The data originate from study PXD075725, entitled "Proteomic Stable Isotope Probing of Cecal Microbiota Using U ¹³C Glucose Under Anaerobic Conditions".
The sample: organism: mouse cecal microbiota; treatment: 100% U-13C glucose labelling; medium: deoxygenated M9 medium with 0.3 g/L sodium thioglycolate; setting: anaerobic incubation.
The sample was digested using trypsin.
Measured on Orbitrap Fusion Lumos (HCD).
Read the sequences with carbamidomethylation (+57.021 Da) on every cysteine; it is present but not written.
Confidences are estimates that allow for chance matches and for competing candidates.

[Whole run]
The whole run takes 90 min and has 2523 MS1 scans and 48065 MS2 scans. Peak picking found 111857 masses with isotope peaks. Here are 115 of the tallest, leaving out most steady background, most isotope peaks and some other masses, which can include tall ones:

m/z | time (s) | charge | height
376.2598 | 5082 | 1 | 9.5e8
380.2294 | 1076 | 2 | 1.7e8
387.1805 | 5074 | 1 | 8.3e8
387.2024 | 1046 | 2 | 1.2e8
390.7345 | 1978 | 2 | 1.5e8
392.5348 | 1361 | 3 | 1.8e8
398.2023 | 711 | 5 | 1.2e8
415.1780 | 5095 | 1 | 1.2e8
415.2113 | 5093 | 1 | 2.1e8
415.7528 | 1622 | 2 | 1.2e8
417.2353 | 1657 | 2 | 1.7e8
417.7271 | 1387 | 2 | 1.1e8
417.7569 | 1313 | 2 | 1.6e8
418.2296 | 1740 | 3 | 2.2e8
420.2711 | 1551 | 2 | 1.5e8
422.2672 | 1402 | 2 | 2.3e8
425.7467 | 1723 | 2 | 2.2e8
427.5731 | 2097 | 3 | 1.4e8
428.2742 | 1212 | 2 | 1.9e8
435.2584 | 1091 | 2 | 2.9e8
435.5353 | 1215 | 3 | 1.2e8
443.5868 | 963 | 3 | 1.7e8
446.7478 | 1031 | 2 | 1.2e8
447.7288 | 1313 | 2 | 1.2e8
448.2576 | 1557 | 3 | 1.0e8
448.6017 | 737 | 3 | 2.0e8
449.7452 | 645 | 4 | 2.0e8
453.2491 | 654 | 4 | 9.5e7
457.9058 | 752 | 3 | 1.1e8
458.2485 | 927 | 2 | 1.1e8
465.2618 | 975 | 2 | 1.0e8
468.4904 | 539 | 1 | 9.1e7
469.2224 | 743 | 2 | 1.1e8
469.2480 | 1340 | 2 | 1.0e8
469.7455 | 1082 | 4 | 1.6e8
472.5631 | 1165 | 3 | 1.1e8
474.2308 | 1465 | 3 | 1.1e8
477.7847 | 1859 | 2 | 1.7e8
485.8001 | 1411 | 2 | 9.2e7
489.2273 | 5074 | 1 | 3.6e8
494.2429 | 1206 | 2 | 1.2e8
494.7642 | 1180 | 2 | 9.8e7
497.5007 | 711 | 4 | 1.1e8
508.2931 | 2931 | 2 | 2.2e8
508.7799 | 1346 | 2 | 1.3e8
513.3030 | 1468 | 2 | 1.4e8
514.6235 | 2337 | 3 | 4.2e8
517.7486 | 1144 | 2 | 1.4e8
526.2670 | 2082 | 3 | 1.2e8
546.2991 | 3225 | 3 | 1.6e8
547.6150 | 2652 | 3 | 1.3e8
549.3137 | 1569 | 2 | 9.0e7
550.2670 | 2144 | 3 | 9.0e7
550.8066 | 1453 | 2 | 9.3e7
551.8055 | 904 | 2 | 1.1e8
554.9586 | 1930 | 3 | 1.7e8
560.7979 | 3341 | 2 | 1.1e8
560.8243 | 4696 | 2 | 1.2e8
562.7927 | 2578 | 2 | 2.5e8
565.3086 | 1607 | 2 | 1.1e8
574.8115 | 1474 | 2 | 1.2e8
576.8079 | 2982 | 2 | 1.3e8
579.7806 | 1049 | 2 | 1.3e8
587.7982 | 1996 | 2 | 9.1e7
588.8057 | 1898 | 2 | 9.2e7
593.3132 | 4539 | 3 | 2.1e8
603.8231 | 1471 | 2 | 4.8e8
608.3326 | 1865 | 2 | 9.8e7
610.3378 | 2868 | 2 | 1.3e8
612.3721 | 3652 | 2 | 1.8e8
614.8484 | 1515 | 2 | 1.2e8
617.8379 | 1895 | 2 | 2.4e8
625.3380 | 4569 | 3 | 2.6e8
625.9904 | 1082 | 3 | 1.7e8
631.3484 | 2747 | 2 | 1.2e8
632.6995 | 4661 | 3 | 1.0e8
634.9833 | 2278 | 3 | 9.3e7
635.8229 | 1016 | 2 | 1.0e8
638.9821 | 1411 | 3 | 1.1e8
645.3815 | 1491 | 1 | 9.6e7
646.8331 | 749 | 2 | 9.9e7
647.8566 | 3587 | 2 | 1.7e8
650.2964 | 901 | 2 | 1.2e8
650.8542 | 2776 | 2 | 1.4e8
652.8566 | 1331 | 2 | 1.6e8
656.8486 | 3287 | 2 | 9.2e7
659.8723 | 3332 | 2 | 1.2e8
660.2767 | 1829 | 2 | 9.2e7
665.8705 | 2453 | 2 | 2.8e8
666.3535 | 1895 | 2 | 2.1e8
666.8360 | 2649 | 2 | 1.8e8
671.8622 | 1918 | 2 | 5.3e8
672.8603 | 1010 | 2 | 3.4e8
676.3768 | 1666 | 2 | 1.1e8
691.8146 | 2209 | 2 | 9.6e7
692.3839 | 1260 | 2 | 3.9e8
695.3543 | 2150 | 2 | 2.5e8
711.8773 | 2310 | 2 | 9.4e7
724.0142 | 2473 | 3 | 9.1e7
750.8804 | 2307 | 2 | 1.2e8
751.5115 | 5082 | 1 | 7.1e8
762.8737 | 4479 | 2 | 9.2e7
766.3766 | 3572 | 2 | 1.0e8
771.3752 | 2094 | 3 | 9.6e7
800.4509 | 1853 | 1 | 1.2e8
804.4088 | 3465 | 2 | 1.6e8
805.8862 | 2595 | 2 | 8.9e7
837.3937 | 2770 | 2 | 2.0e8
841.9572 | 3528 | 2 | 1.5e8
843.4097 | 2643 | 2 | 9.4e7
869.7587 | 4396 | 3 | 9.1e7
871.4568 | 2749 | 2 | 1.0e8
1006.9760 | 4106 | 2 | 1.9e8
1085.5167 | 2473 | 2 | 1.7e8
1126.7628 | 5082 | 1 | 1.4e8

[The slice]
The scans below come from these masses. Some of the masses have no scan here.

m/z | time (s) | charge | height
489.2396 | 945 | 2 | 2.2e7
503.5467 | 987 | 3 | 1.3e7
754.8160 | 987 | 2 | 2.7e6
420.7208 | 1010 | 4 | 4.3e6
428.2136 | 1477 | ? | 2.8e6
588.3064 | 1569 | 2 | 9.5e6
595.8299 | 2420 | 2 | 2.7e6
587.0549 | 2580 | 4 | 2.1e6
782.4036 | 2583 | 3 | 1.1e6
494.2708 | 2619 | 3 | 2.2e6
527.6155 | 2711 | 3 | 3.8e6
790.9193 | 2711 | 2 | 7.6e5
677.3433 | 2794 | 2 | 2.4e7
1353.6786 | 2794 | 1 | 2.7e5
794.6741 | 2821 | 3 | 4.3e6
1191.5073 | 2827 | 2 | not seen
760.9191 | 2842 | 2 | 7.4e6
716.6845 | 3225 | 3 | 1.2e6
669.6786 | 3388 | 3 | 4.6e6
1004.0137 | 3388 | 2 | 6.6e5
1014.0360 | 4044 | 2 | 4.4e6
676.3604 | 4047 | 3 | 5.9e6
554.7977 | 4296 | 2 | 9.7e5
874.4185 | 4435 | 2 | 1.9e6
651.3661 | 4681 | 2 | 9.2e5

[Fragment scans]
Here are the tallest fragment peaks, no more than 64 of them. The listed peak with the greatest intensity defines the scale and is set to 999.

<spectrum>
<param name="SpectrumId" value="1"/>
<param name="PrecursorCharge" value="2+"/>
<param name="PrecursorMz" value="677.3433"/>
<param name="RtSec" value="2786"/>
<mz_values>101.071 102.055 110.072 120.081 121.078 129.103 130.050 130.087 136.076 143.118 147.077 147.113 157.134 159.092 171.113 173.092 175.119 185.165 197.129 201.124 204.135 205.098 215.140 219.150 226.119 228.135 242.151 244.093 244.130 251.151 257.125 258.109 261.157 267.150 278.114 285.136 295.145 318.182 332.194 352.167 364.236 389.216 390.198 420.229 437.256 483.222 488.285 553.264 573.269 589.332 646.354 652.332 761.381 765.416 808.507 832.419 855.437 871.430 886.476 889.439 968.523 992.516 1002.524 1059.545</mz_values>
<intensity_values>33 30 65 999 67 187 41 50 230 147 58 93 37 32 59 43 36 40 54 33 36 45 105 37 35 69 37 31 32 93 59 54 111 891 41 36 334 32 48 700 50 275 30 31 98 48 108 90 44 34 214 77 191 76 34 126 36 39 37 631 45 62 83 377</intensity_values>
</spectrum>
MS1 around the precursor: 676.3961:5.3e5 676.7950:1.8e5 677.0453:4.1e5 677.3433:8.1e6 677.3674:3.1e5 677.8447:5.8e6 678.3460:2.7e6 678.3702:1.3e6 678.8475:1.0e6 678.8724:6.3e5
Labelled peaks: 147.11 (y1) | 261.16 (y2) | 332.19 (y3) | 389.22 (y4) | 488.29 (y5) | 589.33 (y6) | 646.35 (y7) | 761.38 (y8) | 832.42 (y9) | 889.44 (y10) | 1002.52 (y11) | 1059.55 (y12) | 295.15 (b2) | 352.17 (b3) | 129.10 (y1-H2O) | 130.09 (y1-NH3) | 244.13 (y2-NH3) | 871.43 (y10-H2O) | 267.15 (a2) | 143.12 (int GL-CO) | 171.11 (int GL) | 201.12 (int TV) | 205.10 (int FG) | 228.14 (int GLG) | 242.15 (int LGA) | 244.09 (int GAD) | 318.18 (int FGL) | 120.08 (imm(F))
Assignment: FFGLGADGTVGANK (99%)

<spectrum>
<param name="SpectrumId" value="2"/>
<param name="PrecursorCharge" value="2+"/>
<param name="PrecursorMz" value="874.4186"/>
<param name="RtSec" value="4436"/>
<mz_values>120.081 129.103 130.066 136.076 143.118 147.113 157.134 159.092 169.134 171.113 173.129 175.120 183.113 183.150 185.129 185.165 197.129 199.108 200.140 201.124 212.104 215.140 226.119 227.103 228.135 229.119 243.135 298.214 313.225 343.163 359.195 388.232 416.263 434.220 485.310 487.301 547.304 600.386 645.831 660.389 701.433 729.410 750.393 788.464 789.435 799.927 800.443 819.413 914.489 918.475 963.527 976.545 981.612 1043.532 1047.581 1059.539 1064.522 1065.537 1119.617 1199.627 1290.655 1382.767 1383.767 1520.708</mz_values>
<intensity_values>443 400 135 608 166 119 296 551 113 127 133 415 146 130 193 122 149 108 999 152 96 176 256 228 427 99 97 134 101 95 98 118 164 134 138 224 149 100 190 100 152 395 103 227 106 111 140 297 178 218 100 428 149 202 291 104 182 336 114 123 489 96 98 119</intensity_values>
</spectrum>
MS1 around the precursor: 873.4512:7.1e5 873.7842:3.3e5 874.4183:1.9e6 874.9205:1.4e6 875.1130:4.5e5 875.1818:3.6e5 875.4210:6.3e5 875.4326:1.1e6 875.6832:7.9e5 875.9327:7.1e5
Labelled peaks: 175.12 (y1) | 434.22 (y3) | 547.30 (y4) | 660.39 (y5) | 789.44 (y6) | 918.48 (y7) | 1065.54 (y8) | 1290.66 (y10) | 645.83 (y10++) | 1520.71 (y12) | 228.14 (b2) | 343.16 (b3) | 200.14 (a2) | 120.08 (imm(F))
Assignment: NIDDPQFEELLQMR (99%)

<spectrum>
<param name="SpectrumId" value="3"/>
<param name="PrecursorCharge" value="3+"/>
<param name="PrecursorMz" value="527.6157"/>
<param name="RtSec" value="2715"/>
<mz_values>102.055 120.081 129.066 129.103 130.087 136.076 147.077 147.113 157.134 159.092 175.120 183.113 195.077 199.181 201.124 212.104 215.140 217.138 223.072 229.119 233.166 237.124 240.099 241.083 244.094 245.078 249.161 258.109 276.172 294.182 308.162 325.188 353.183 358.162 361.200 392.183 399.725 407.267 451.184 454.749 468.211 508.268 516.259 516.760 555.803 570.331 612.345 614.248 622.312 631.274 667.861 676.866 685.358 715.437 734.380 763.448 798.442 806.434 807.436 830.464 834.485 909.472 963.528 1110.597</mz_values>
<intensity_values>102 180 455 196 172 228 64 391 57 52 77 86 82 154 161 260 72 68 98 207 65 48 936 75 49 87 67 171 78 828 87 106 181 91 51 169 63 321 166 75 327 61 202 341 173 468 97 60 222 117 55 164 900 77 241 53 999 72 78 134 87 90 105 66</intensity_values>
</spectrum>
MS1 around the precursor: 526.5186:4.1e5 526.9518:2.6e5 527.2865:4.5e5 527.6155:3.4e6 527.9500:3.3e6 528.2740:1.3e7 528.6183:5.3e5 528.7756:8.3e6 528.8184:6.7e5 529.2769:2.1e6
Labelled peaks: 147.11 (y1) | 763.45 (y6) | 834.49 (y7) | 963.53 (y8) | 1110.60 (y9) | 555.80 (y9++) | 612.35 (y10++) | 676.87 (y11++) | 734.38 (y12++) | 229.12 (b2) | 358.16 (b3) | 129.10 (y1-H2O) | 130.09 (y1-NH3) | 667.86 (y11-H2O++) | 201.12 (a2) | 102.06 (imm(E)) | 120.08 (imm(F)) | 136.08 (imm(Y))
Assignment: LDELFEAYRPVTK (99%)

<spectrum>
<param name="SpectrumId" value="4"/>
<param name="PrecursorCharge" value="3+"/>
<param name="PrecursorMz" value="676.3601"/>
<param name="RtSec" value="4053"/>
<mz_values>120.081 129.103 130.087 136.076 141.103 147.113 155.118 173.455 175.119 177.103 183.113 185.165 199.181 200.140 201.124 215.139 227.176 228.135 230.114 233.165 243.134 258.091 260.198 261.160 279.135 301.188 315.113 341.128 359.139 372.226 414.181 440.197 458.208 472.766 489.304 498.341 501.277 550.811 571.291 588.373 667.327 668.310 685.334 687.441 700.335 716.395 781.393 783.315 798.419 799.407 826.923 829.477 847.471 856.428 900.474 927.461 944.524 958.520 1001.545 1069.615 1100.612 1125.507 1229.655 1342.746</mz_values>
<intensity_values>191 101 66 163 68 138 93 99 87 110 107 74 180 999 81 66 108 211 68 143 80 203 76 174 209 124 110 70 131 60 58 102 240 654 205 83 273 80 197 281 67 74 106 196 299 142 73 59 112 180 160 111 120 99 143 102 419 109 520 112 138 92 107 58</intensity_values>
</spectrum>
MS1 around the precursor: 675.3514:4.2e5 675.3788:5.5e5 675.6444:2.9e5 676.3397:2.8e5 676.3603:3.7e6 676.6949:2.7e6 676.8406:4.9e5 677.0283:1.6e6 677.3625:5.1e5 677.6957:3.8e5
Labelled peaks: 147.11 (y1) | 260.20 (y2) | 489.30 (y4) | 588.37 (y5) | 687.44 (y6) | 847.47 (y7) | 944.52 (y8) | 472.77 (y8++) | 1001.55 (y9) | 501.28 (y9++) | 1100.61 (y10) | 550.81 (y10++) | 1229.66 (y11) | 1342.75 (y12) | 900.47 (y16++) | 228.14 (b2) | 685.33 (b6) | 798.42 (b7) | 927.46 (b8) | 129.10 (y1-H2O) | 130.09 (y1-NH3) | 667.33 (b6-H2O) | 668.31 (b6-NH3) | 781.39 (b7-NH3) | 200.14 (a2) | 183.11 (int TV-H2O) | 201.12 (int TV) | 215.14 (int IE-CO) | 230.11 (int TQ) | 243.13 (int IE) | 258.09 (int PC) | 315.11 (int GPC) | 341.13 (int PCT-H2O) | 359.14 (int PCT) | 414.18 (int VGPC) | 458.21 (int PCTV) | 571.29 (int PCTVI) | 700.34 (int PCTVIE)
Assignment: NIPCTVIEVGPCVVTQIK (95%)

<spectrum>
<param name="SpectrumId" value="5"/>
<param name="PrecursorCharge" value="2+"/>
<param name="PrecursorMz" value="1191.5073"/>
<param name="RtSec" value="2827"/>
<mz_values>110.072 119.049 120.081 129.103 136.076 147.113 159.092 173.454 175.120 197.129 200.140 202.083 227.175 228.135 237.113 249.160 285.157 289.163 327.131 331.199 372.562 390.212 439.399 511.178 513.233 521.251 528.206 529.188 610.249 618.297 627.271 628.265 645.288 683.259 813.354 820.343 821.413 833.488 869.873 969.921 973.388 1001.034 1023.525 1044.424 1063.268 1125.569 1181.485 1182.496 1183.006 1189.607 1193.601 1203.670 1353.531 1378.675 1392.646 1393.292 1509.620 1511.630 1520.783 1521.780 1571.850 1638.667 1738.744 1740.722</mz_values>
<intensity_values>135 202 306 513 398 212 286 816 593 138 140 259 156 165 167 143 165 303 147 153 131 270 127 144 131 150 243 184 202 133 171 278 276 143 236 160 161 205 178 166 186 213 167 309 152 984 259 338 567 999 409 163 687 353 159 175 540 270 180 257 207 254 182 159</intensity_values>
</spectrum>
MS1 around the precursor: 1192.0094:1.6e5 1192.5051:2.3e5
Labelled peaks: 175.12 (y1) | 289.16 (y3) | 390.21 (y4) | 521.25 (y5) | 813.35 (y7) | 973.39 (y8) | 1044.42 (y9) | 1181.49 (y10) | 1353.53 (y12) | 1509.62 (y14) | 1638.67 (y15) | 202.08 (b2) | 645.29 (b7) | 528.21 (b6-H2O) | 529.19 (b6-NH3) | 627.27 (b7-H2O) | 628.27 (b7-NH3) | 1182.50 (prec-H2O++) | 1183.01 (prec-NH3++) | 110.07 (imm(H)) | 136.08 (imm(Y))
Assignment: NSGADTVVEGVGDHACEYMTGGR (99%)

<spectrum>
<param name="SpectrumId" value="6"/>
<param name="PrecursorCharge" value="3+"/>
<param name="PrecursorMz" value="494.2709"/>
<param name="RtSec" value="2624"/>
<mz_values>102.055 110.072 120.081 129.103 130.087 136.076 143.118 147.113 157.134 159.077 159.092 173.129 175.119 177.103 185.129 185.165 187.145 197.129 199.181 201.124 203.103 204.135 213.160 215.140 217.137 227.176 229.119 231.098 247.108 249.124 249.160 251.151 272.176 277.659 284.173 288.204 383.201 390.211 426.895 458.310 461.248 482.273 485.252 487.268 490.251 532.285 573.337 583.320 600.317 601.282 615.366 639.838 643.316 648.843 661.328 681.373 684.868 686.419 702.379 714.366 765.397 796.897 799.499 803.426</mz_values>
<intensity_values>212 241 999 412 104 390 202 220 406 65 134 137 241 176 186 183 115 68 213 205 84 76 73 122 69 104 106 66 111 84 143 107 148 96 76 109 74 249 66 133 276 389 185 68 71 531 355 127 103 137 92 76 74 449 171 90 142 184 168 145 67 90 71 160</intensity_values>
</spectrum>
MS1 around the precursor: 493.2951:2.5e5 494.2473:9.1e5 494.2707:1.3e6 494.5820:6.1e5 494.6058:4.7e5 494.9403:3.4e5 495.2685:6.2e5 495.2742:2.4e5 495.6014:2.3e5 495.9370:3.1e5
Labelled peaks: none made
Assignment: no reliable match

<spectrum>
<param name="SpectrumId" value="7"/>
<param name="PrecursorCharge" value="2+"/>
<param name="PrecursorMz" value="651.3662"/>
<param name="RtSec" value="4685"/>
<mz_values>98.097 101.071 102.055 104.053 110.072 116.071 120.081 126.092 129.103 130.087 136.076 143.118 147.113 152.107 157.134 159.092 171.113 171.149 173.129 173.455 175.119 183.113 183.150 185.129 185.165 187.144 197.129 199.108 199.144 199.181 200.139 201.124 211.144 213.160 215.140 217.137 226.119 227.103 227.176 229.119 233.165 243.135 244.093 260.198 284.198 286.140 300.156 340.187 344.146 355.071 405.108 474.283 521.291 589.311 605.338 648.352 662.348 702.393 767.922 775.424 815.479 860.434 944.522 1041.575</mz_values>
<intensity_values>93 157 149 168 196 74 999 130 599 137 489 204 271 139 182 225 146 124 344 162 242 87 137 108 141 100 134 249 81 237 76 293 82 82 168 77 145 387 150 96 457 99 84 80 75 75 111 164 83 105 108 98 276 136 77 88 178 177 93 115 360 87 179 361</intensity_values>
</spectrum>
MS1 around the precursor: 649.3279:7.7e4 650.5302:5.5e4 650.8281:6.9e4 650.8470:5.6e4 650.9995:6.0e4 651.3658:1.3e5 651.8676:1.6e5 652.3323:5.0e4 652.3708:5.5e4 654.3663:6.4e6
Labelled peaks: 175.12 (y1) | 474.28 (y3) | 589.31 (y4) | 702.39 (y5) | 815.48 (y6) | 944.52 (y7) | 1041.58 (y8) | 521.29 (y8++) | 233.17 (a2) | 340.19 (int IPE) | 102.06 (imm(E)) | 120.08 (imm(F)) | 159.09 (imm(W))
Assignment: FIPELIDLWR (99%)

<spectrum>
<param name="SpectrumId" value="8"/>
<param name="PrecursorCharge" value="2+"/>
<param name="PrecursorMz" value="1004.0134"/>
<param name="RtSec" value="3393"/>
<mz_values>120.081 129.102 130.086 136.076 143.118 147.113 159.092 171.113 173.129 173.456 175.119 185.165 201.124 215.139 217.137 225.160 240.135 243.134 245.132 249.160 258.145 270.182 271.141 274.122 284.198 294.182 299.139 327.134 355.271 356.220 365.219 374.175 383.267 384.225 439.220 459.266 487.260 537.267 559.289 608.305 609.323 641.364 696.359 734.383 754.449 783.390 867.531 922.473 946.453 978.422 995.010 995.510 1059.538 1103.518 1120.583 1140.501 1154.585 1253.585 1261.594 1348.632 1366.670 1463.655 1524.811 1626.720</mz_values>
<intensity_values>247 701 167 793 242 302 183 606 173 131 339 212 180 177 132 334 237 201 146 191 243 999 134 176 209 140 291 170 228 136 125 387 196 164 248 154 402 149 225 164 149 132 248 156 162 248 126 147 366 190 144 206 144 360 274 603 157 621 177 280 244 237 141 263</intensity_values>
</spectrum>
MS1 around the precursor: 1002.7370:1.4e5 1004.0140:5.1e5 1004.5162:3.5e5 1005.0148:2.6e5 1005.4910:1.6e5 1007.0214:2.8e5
Labelled peaks: 147.11 (y1) | 294.18 (y2) | 365.22 (y3) | 537.27 (y5) | 608.31 (y6) | 1140.50 (y11) | 1253.59 (y12) | 1366.67 (y13) | 258.15 (b2) | 641.36 (b6) | 754.45 (b7) | 867.53 (b8) | 129.10 (y1-H2O) | 130.09 (y1-NH3) | 240.14 (b2-H2O) | 995.01 (prec-H2O++) | 995.51 (prec-NH3++) | 271.14 (int GVN) | 284.20 (int ILG) | 384.23 (int GVNL) | 120.08 (imm(F))
Assignment: EKGVNLILGTDCVAGDAFK (99%)

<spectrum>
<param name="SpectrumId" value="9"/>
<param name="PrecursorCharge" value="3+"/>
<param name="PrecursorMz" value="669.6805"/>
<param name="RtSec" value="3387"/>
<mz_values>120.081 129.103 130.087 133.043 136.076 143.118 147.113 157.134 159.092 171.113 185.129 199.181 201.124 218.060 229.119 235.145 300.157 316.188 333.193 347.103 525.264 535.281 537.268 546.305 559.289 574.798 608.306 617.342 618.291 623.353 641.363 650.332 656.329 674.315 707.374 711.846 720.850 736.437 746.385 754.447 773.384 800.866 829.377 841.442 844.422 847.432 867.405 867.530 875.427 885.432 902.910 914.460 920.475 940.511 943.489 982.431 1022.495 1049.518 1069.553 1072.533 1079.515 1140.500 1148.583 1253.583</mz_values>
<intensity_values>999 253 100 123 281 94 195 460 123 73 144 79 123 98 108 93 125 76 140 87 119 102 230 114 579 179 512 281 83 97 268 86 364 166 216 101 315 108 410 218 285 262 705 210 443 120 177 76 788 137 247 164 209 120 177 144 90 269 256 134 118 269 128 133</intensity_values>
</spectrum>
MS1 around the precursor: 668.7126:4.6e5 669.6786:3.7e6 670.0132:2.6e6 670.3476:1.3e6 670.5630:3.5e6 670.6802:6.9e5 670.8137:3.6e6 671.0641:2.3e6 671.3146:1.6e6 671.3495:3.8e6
The same neutral mass as scan 8, at another charge and at about the same time. Shared peaks include that scan's b6, b7, b8, y1, y5, y6, y11 and y12.
Labelled peaks: 147.11 (y1) | 537.27 (y5) | 608.31 (y6) | 707.37 (y7) | 867.41 (y8) | 982.43 (y9) | 1140.50 (y11) | 1253.58 (y12) | 641.36 (b6) | 754.45 (b7) | 867.53 (b8) | 129.10 (y1-H2O) | 130.09 (y1-NH3) | 618.29 (y12-H2O++) | 623.35 (b6-H2O) | 736.44 (b7-H2O) | 120.08 (imm(F)) | 133.04 (imm(C(cam)))
Assignment: EKGVNLILGTDCVAGDAFK (99%)

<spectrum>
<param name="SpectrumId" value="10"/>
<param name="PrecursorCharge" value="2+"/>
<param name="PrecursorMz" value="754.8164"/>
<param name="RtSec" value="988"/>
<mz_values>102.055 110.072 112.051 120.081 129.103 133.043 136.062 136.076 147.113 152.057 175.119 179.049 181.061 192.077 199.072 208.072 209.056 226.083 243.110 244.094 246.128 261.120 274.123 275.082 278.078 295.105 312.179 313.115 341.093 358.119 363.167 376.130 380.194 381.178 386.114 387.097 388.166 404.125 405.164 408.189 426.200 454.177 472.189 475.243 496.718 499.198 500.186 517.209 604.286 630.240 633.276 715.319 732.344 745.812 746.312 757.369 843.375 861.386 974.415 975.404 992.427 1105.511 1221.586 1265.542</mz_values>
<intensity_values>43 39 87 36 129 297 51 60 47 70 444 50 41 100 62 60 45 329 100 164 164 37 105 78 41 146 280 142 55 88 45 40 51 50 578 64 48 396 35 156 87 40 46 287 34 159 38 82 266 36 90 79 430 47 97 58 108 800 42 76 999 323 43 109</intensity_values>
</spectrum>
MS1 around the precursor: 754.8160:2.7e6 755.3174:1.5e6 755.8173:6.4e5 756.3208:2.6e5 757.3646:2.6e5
Labelled peaks: 175.12 (y1) | 312.18 (y2) | 475.24 (y3) | 604.29 (y4) | 732.34 (y5) | 861.39 (y6) | 992.43 (y7) | 496.72 (y7++) | 1105.51 (y8) | 1265.54 (y9) | 633.28 (y9++) | 244.09 (b2) | 404.13 (b3) | 517.21 (b4) | 715.32 (y5-NH3) | 843.38 (y6-H2O) | 974.42 (y7-H2O) | 975.40 (y7-NH3) | 226.08 (b2-H2O) | 386.11 (b3-H2O) | 387.10 (b3-NH3) | 499.20 (b4-H2O) | 500.19 (b4-NH3) | 630.24 (b5-H2O) | 102.06 (a1) | 376.13 (a3) | 745.81 (prec-H2O++) | 746.31 (prec-NH3++) | 246.13 (int CL-CO) | 274.12 (int CL) | 275.08 (int NC) | 388.17 (int NCL) | 405.16 (int CLM) | 110.07 (imm(H)) | 133.04 (imm(C(cam))) | 136.08 (imm(Y))
Assignment: ENCLMEQEYHR (99%)

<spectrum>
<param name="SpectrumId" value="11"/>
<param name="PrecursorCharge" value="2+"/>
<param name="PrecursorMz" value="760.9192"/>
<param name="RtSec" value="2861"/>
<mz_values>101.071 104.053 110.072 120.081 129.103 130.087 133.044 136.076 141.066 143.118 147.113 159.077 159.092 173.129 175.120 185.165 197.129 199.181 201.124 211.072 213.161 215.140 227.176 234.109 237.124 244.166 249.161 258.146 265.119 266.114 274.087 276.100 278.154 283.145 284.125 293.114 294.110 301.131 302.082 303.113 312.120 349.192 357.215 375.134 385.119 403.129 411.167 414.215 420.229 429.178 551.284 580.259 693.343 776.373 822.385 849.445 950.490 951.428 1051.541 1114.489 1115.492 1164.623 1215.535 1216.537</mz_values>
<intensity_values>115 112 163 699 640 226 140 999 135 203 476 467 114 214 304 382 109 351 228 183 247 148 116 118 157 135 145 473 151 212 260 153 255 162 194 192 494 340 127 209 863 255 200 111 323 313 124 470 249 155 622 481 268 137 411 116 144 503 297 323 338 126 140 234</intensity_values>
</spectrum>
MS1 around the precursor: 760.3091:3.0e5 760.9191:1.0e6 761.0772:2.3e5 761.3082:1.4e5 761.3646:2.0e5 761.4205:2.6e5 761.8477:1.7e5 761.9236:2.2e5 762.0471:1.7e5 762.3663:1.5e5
Labelled peaks: 147.11 (y1) | 551.28 (y5) | 849.45 (y8) | 950.49 (y9) | 1051.54 (y10) | 1164.62 (y11) | 258.15 (b3) | 357.22 (b4) | 129.10 (y1-H2O) | 130.09 (y1-NH3) | 136.08 (imm(Y))
Assignment: SGIVLTTANIPYGSK (99%)

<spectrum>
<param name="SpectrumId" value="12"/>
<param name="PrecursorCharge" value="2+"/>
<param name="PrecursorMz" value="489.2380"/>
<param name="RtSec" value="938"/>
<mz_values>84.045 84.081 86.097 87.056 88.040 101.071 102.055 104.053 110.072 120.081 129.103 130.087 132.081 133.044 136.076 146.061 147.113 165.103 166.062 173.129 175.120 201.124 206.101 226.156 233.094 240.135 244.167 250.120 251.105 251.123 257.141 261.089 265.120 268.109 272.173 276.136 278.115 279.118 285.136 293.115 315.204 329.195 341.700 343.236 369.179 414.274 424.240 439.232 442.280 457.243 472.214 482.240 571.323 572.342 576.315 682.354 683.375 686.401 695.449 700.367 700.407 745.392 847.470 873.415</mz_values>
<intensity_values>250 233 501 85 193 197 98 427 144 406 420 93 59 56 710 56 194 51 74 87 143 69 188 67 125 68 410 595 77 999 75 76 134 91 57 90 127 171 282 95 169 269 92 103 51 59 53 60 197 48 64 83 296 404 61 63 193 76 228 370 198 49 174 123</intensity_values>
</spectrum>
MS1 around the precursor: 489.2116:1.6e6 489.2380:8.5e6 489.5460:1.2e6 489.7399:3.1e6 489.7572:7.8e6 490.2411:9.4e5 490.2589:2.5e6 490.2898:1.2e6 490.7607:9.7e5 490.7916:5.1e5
Labelled peaks: 175.12 (y1) | 272.17 (y2) | 329.20 (y3) | 442.28 (y4) | 571.32 (y5) | 700.37 (y6) | 278.12 (b2) | 682.35 (y6-H2O) | 261.09 (b2-NH3) | 87.06 (a1) | 250.12 (a2) | 84.05 (imm(E-H2O)) | 86.10 (imm(L/I)) | 102.06 (imm(E)) | 136.08 (imm(Y))
Assignment: NYEELGPR (99%)

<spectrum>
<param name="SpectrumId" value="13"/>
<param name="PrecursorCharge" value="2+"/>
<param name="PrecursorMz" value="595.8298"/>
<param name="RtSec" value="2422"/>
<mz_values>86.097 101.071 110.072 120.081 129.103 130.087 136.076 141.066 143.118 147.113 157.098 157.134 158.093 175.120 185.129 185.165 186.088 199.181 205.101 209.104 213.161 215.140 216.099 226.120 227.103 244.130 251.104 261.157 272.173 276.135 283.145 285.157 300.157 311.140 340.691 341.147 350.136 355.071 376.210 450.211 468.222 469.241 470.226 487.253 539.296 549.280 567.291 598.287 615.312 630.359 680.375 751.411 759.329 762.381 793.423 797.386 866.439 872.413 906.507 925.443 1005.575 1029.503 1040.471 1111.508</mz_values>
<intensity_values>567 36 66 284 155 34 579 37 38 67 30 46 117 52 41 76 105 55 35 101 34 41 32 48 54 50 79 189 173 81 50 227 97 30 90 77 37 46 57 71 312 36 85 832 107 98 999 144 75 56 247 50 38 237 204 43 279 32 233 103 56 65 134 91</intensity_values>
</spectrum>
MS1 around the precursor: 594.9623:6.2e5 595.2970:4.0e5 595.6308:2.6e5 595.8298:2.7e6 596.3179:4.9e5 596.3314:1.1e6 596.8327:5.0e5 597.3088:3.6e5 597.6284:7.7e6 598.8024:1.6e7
Labelled peaks: 175.12 (y1) | 630.36 (y5) | 793.42 (y6) | 906.51 (y7) | 1005.58 (y8) | 186.09 (b2) | 285.16 (b3) | 158.09 (a2) | 86.10 (imm(L/I)) | 136.08 (imm(Y))
Assignment: NAVIYEVNLR (99%)

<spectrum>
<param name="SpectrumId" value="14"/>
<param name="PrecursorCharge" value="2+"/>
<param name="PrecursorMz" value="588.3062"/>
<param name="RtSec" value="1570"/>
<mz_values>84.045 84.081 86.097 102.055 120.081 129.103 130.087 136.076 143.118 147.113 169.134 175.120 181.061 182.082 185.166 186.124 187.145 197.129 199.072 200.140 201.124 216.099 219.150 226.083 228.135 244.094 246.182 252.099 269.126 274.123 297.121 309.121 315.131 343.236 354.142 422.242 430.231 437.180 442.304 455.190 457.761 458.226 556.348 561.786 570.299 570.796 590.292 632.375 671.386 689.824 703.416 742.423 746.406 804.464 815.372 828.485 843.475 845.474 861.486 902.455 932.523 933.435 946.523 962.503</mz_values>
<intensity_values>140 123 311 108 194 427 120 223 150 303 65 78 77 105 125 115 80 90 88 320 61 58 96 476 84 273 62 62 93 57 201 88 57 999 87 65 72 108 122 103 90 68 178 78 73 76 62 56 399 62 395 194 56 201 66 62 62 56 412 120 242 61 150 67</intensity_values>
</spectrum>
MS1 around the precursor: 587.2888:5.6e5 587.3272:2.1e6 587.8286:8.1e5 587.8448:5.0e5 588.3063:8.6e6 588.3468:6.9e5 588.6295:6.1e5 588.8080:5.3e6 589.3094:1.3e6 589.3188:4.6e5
Labelled peaks: 147.11 (y1) | 246.18 (y2) | 343.24 (y3) | 442.30 (y4) | 556.35 (y5) | 703.42 (y6) | 804.46 (y7) | 861.49 (y8) | 932.52 (y9) | 244.09 (b2) | 315.13 (b3) | 129.10 (y1-H2O) | 130.09 (y1-NH3) | 843.48 (y8-H2O) | 422.24 (y8-H2O++) | 457.76 (y9-H2O++) | 226.08 (b2-H2O) | 297.12 (b3-H2O) | 354.14 (b4-H2O) | 455.19 (b5-H2O) | 815.37 (b8-H2O) | 102.06 (a1) | 216.10 (a2) | 169.13 (int VP-CO) | 197.13 (int VP) | 84.05 (imm(E-H2O)) | 84.08 (imm(K-NH3)) | 120.08 (imm(F))
Assignment: ENAGTFNVPVK (99%)

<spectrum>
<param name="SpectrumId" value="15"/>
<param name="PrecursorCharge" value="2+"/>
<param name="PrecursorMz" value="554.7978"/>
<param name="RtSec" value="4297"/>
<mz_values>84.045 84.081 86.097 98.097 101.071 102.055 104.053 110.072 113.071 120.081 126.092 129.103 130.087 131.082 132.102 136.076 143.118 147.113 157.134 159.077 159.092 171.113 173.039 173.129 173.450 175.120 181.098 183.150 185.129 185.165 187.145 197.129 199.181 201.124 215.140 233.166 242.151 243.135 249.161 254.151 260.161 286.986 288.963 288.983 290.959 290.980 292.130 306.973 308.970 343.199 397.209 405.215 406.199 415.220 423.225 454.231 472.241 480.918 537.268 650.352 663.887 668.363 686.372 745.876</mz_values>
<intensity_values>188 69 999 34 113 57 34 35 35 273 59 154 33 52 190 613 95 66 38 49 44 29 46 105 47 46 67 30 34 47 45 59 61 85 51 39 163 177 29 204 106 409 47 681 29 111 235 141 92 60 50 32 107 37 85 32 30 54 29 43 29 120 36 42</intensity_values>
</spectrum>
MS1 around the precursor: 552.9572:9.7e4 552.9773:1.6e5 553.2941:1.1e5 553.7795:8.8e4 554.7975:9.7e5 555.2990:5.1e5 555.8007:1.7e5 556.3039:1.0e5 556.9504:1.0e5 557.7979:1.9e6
Labelled peaks: 132.10 (y1) | 260.16 (y2) | 423.23 (y3) | 159.08 (b2) | 343.20 (b4) | 472.24 (b5) | 686.37 (b7) | 242.15 (y2-H2O) | 243.14 (y2-NH3) | 405.22 (y3-H2O) | 406.20 (y3-NH3) | 254.15 (b3-H2O) | 454.23 (b5-H2O) | 668.36 (b7-H2O) | 131.08 (a2) | 415.22 (int TLAE) | 84.05 (imm(E-H2O)) | 86.10 (imm(L/I)) | 101.07 (imm(Q)) | 102.06 (imm(E)) | 136.08 (imm(Y))
Assignment: GTLAETIYQL (99%)

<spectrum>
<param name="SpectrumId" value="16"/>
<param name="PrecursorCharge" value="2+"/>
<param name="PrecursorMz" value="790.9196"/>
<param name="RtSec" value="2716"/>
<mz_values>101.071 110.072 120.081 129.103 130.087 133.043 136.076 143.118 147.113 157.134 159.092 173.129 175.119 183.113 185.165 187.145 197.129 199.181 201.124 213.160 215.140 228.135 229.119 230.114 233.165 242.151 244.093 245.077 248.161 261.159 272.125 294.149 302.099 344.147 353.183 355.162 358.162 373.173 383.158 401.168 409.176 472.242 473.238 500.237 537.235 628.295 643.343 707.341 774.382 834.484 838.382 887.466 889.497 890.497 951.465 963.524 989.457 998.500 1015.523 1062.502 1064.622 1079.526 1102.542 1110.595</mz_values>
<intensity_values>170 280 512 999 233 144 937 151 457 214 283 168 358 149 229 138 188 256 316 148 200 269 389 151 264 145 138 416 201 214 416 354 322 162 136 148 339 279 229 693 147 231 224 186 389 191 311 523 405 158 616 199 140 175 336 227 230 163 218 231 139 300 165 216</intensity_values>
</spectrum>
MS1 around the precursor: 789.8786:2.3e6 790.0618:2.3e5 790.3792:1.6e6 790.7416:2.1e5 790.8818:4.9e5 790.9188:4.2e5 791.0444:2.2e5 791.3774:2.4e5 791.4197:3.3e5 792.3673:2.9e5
The same neutral mass as scan 3, in a different charge state and at about the same time. Recurring here: that scan's b2, b3, y1, y7, y8 and y9.
Labelled peaks: 147.11 (y1) | 248.16 (y2) | 834.48 (y7) | 963.52 (y8) | 1110.60 (y9) | 229.12 (b2) | 358.16 (b3) | 129.10 (y1-H2O) | 130.09 (y1-NH3) | 201.12 (a2) | 120.08 (imm(F)) | 136.08 (imm(Y))
Assignment: LDELFEAYRPVTK (99%)
Probable co-eluting peptide: VGDEVQIMGLGADM(ox)K/2 at m/z 789.88, with 272.13 (b3) | 294.15 (y2) | 401.17 (b4) | 409.18 (y3) | 500.24 (b5) | 537.24 (y5) | 628.30 (b6) | 707.34 (y7) | 838.38 (y8) | 951.47 (y9) | 1079.53 (y10)

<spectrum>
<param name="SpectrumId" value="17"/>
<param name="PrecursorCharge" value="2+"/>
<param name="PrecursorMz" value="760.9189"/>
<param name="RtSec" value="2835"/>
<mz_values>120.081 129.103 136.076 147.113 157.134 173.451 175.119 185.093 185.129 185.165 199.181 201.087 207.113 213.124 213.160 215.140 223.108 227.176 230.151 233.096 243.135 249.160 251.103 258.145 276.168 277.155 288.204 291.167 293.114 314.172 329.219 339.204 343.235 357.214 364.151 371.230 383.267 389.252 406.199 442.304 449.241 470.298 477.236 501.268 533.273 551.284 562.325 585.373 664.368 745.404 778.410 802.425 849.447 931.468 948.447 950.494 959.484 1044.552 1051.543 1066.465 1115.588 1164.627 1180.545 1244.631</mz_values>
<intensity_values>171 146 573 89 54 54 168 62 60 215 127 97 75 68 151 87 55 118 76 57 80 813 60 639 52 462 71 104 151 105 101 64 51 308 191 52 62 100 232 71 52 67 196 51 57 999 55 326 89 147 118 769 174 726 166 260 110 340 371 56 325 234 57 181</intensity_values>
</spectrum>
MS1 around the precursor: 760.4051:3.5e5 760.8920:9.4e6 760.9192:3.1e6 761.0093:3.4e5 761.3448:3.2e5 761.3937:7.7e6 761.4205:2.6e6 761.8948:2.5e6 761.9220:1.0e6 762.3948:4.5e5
Same precursor as scan 11 and at about the same time. The peaks in common include that scan's b3, b4, y1, y5, y8, y9, y10 and y11.
Labelled peaks: 147.11 (y1) | 291.17 (y3) | 551.28 (y5) | 664.37 (y6) | 778.41 (y7) | 849.45 (y8) | 950.49 (y9) | 1051.54 (y10) | 1164.63 (y11) | 258.15 (b3) | 357.21 (b4) | 470.30 (b5) | 129.10 (y1-H2O) | 533.27 (y5-H2O) | 339.20 (b4-H2O) | 230.15 (a3) | 329.22 (a4) | 442.30 (a5) | 383.27 (int GIVL) | 136.08 (imm(Y))
Assignment: SGIVLTTANIPYGSK (99%)
Probable co-eluting peptide: LYEALEGCPVTIR/2 at m/z 760.89, with 175.12 (y1) | 277.16 (b2) | 288.20 (y2) | 389.25 (y3) | 406.20 (b3) | 477.24 (b4) | 585.37 (y5) | 745.40 (y6) | 802.43 (y7) | 931.47 (y8) | 1044.55 (y9) | 1115.59 (y10) | 1244.63 (y11)

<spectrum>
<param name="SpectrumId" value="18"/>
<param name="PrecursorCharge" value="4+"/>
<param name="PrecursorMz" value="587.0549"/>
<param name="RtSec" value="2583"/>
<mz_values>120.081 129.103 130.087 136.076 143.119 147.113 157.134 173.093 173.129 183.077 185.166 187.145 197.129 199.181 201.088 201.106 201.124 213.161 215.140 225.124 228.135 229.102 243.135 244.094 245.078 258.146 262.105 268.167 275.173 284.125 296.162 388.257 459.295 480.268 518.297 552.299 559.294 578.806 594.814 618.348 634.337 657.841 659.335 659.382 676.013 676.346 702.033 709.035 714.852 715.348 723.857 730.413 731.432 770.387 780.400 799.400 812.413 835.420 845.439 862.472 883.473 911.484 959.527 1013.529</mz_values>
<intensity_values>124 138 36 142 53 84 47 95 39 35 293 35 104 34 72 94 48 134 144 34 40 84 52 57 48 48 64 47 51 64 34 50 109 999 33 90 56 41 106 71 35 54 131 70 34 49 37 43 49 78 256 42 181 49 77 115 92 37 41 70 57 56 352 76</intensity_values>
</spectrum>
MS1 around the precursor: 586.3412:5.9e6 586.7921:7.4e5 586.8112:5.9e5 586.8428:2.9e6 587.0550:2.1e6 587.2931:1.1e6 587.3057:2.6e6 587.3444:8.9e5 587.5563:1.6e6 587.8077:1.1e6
Labelled peaks: 147.11 (y1) | 275.17 (y2) | 388.26 (y3) | 459.30 (y4) | 659.38 (y6) | 730.41 (y7) | 845.44 (y8) | 1013.53 (y10) | 243.14 (b2) | 129.10 (y1-H2O) | 130.09 (y1-NH3) | 258.15 (y2-NH3) | 225.12 (b2-H2O) | 657.84 (b12-H2O++) | 799.40 (b15-H2O++) | 215.14 (a2) | 120.08 (imm(F))
Assignment: ELDTKEGGFNKLPADAAEAIQK (90%)

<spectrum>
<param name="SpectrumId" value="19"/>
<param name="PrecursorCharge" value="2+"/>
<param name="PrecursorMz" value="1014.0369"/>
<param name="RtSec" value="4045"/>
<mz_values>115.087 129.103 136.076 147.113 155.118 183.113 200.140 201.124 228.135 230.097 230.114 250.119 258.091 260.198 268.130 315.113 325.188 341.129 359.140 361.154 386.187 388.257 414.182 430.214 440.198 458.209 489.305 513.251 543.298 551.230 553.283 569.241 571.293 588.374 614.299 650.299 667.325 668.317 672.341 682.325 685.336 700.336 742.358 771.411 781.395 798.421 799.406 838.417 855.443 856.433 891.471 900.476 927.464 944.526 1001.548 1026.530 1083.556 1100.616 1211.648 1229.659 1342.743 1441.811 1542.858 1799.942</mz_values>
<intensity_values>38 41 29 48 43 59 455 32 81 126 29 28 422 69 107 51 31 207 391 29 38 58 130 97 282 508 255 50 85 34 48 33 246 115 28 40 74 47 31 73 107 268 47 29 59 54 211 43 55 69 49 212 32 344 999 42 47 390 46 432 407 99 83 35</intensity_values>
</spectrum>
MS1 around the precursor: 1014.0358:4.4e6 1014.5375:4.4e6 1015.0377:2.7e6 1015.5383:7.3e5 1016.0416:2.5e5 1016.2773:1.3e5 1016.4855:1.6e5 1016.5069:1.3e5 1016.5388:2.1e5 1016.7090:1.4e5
The same neutral mass as scan 4, at another charge and at about the same time. Recurring here: that scan's y4, y5, y8, y9, y10, y11, y12 and y16++.
Labelled peaks: 147.11 (y1) | 260.20 (y2) | 388.26 (y3) | 489.31 (y4) | 588.37 (y5) | 944.53 (y8) | 1001.55 (y9) | 1100.62 (y10) | 1229.66 (y11) | 1342.74 (y12) | 1441.81 (y13) | 1542.86 (y14) | 1799.94 (y16) | 900.48 (y16++) | 228.14 (b2) | 325.19 (b3) | 685.34 (b6) | 798.42 (b7) | 927.46 (b8) | 1026.53 (b9) | 1083.56 (b10) | 129.10 (y1-H2O) | 1211.65 (y11-H2O) | 891.47 (y16-H2O++) | 569.24 (b5-NH3) | 667.33 (b6-H2O) | 781.40 (b7-NH3) | 200.14 (a2) | 183.11 (int TV-H2O) | 201.12 (int TV) | 230.10 (int PC-CO) | 230.11 (int TQ) | 258.09 (int PC) | 315.11 (int GPC) | 341.13 (int PCT-H2O) | 359.14 (int PCT) | 361.15 (int CTV) | 414.18 (int VGPC) | 458.21 (int PCTV) | 571.29 (int PCTVI) | 700.34 (int PCTVIE)
Assignment: NIPCTVIEVGPCVVTQIK (95%)

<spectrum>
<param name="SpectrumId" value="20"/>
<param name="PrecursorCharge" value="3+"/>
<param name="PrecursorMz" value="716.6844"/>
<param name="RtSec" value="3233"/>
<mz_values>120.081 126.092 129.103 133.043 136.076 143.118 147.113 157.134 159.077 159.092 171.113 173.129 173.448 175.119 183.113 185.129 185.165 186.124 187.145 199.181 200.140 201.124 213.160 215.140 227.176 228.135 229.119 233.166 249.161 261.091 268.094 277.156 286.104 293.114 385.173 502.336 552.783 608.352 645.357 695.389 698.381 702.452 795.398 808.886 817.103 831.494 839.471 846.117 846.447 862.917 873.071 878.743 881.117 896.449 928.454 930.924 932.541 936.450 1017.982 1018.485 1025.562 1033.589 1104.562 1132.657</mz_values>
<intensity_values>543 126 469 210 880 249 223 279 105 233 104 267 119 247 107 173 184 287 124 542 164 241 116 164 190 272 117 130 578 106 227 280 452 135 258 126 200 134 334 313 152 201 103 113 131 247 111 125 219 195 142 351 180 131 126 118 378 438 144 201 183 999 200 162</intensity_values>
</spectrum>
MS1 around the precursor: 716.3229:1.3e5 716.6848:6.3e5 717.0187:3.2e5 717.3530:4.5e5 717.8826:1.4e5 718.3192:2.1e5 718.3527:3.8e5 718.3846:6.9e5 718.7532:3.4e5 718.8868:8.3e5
Labelled peaks: 175.12 (y1) | 695.39 (y5) | 862.92 (y15++) | 936.45 (y16++) | 1017.98 (y17++) | 277.16 (b2) | 930.92 (b16++) | 249.16 (a2) | 120.08 (imm(F)) | 136.08 (imm(Y)) | 1018.49 (y17++ isotope)
Assignment: IYFSANGVNKDEDPYFIR (80%)

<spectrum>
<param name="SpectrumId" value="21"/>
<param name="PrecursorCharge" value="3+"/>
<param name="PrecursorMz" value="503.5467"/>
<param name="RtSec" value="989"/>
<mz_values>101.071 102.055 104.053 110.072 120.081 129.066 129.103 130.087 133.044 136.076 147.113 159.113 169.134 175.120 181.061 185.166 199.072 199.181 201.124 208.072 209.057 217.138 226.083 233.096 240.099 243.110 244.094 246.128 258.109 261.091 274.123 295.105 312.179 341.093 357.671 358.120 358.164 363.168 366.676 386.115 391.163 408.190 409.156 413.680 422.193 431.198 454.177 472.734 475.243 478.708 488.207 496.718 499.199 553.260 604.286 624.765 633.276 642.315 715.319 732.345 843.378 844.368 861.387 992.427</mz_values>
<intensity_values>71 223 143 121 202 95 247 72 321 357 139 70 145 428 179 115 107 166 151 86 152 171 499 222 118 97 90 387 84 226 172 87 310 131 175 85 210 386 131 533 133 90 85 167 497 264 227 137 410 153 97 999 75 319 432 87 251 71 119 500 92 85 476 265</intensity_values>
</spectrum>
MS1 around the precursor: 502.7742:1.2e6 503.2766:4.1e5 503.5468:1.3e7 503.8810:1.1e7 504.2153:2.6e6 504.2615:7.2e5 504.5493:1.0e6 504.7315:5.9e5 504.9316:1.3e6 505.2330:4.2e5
Same neutral mass as scan 10, at another charge and at about the same time. Recurring here: scan 10's y2, y3, y4, y5, y6, y7, y7++ and y9++.
Labelled peaks: 175.12 (y1) | 312.18 (y2) | 475.24 (y3) | 604.29 (y4) | 732.35 (y5) | 366.68 (y5++) | 861.39 (y6) | 431.20 (y6++) | 992.43 (y7) | 496.72 (y7++) | 553.26 (y8++) | 633.28 (y9++) | 244.09 (b2) | 715.32 (y5-NH3) | 357.67 (y5-H2O++) | 358.16 (y5-NH3++) | 843.38 (y6-H2O) | 844.37 (y6-NH3) | 422.19 (y6-H2O++) | 488.21 (y7-NH3++) | 624.77 (y9-NH3++) | 226.08 (b2-H2O) | 386.12 (b3-H2O) | 499.20 (b4-H2O) | 102.06 (a1) | 233.10 (int ME-CO) | 240.10 (int EQ-H2O) | 246.13 (int CL-CO) | 258.11 (int EQ) | 261.09 (int ME) | 274.12 (int CL) | 101.07 (imm(Q)) | 104.05 (imm(M)) | 110.07 (imm(H)) | 133.04 (imm(C(cam))) | 136.08 (imm(Y))
Assignment: ENCLMEQEYHR (99%)

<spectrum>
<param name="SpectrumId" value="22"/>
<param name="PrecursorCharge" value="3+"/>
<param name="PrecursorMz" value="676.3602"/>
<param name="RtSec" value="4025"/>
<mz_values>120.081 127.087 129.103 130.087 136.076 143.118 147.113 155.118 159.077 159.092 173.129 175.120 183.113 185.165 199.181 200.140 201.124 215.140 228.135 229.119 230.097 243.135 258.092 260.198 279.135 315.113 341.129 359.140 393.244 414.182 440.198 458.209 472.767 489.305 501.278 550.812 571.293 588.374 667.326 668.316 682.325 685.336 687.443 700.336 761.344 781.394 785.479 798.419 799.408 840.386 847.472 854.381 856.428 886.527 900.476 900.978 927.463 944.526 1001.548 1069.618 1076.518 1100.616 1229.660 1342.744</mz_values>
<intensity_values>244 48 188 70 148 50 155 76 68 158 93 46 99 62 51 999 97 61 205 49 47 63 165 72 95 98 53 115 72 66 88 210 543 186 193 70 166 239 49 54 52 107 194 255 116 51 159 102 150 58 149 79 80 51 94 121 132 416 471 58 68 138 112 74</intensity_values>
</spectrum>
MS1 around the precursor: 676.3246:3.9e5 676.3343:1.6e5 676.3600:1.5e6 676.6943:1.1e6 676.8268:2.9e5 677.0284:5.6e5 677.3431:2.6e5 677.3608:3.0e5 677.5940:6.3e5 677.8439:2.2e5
The same precursor as scan 4 and at about the same time. Recurring here: scan 4's y8++, y9, y9++, y10, y10++, y11, y12 and y16++.
Labelled peaks: 147.11 (y1) | 260.20 (y2) | 489.31 (y4) | 588.37 (y5) | 687.44 (y6) | 847.47 (y7) | 944.53 (y8) | 472.77 (y8++) | 1001.55 (y9) | 501.28 (y9++) | 1100.62 (y10) | 550.81 (y10++) | 1229.66 (y11) | 1342.74 (y12) | 900.48 (y16++) | 228.14 (b2) | 685.34 (b6) | 798.42 (b7) | 927.46 (b8) | 129.10 (y1-H2O) | 130.09 (y1-NH3) | 667.33 (b6-H2O) | 781.39 (b7-NH3) | 200.14 (a2) | 173.13 (int TV-CO) | 183.11 (int TV-H2O) | 201.12 (int TV) | 215.14 (int IE-CO) | 229.12 (int EV) | 230.10 (int PC-CO) | 243.14 (int IE) | 258.09 (int PC) | 315.11 (int GPC) | 341.13 (int PCT-H2O) | 359.14 (int PCT) | 414.18 (int VGPC) | 458.21 (int PCTV) | 571.29 (int PCTVI) | 700.34 (int PCTVIE) | 900.98 (y16++ isotope)
Assignment: NIPCTVIEVGPCVVTQIK (95%)

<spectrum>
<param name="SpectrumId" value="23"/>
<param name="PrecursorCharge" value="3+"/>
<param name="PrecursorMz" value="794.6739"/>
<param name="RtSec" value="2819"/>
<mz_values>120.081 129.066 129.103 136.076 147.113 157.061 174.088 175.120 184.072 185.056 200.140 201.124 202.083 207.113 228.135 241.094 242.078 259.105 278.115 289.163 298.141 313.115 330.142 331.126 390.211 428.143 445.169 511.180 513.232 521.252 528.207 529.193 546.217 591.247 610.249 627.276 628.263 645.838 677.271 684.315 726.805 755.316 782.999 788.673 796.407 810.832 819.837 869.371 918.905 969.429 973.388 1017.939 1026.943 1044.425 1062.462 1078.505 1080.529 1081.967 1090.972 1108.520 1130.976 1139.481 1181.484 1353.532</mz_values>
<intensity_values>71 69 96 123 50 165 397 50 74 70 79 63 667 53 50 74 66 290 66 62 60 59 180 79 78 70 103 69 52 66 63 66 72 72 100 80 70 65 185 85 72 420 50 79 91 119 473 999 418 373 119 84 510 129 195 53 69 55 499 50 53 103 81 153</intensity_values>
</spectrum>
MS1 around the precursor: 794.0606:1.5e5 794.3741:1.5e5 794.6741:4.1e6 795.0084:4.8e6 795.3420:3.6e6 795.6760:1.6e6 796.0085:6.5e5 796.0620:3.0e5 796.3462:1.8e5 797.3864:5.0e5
Same neutral mass as scan 5, in a different charge state and at about the same time. Shared peaks include that scan's y1, y3, y4, y5, y8, y9, y10 and y12.
Labelled peaks: 175.12 (y1) | 289.16 (y3) | 390.21 (y4) | 521.25 (y5) | 684.32 (y6) | 973.39 (y8) | 1044.43 (y9) | 1181.48 (y10) | 591.25 (y10++) | 1353.53 (y12) | 677.27 (y12++) | 726.81 (y13++) | 755.32 (y14++) | 819.84 (y15++) | 869.37 (y16++) | 918.91 (y17++) | 969.43 (y18++) | 1026.94 (y19++) | 1062.46 (y20++) | 1090.97 (y21++) | 202.08 (b2) | 259.11 (b3) | 330.14 (b4) | 445.17 (b5) | 546.22 (b6) | 810.83 (y15-H2O++) | 1017.94 (y19-H2O++) | 1081.97 (y21-H2O++) | 184.07 (b2-H2O) | 185.06 (b2-NH3) | 241.09 (b3-H2O) | 242.08 (b3-NH3) | 313.12 (b4-NH3) | 428.14 (b5-NH3) | 528.21 (b6-H2O) | 529.19 (b6-NH3) | 627.28 (b7-H2O) | 628.26 (b7-NH3) | 174.09 (a2) | 788.67 (prec-H2O+++) | 129.07 (int GA) | 201.12 (int TV) | 331.13 (int SGAD) | 136.08 (imm(Y))
Assignment: NSGADTVVEGVGDHACEYMTGGR (99%)

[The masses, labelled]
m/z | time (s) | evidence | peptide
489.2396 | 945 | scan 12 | NYEELGPR
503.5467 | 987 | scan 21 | ENCLMEQEYHR
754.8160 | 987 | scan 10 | ENCLMEQEYHR
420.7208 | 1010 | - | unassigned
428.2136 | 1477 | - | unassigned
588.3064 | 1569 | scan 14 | ENAGTFNVPVK
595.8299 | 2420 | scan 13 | NAVIYEVNLR
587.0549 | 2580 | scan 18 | ELDTKEGGFNKLPADAAEAIQK
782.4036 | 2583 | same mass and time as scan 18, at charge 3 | ELDTKEGGFNKLPADAAEAIQK
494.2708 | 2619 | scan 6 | unassigned
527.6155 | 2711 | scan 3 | LDELFEAYRPVTK
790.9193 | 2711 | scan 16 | LDELFEAYRPVTK
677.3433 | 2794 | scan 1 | FFGLGADGTVGANK
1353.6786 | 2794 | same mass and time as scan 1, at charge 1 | FFGLGADGTVGANK
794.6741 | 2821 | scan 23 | NSGADTVVEGVGDHACEYMTGGR
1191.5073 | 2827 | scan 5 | NSGADTVVEGVGDHACEYMTGGR
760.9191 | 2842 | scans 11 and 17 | SGIVLTTANIPYGSK
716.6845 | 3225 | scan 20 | IYFSANGVNKDEDPYFIR (uncertain)
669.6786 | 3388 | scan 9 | EKGVNLILGTDCVAGDAFK
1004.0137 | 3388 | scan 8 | EKGVNLILGTDCVAGDAFK
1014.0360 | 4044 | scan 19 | NIPCTVIEVGPCVVTQIK
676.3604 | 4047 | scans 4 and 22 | NIPCTVIEVGPCVVTQIK
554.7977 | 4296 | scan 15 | GTLAETIYQL
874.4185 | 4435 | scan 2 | NIDDPQFEELLQMR
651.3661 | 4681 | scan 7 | FIPELIDLWR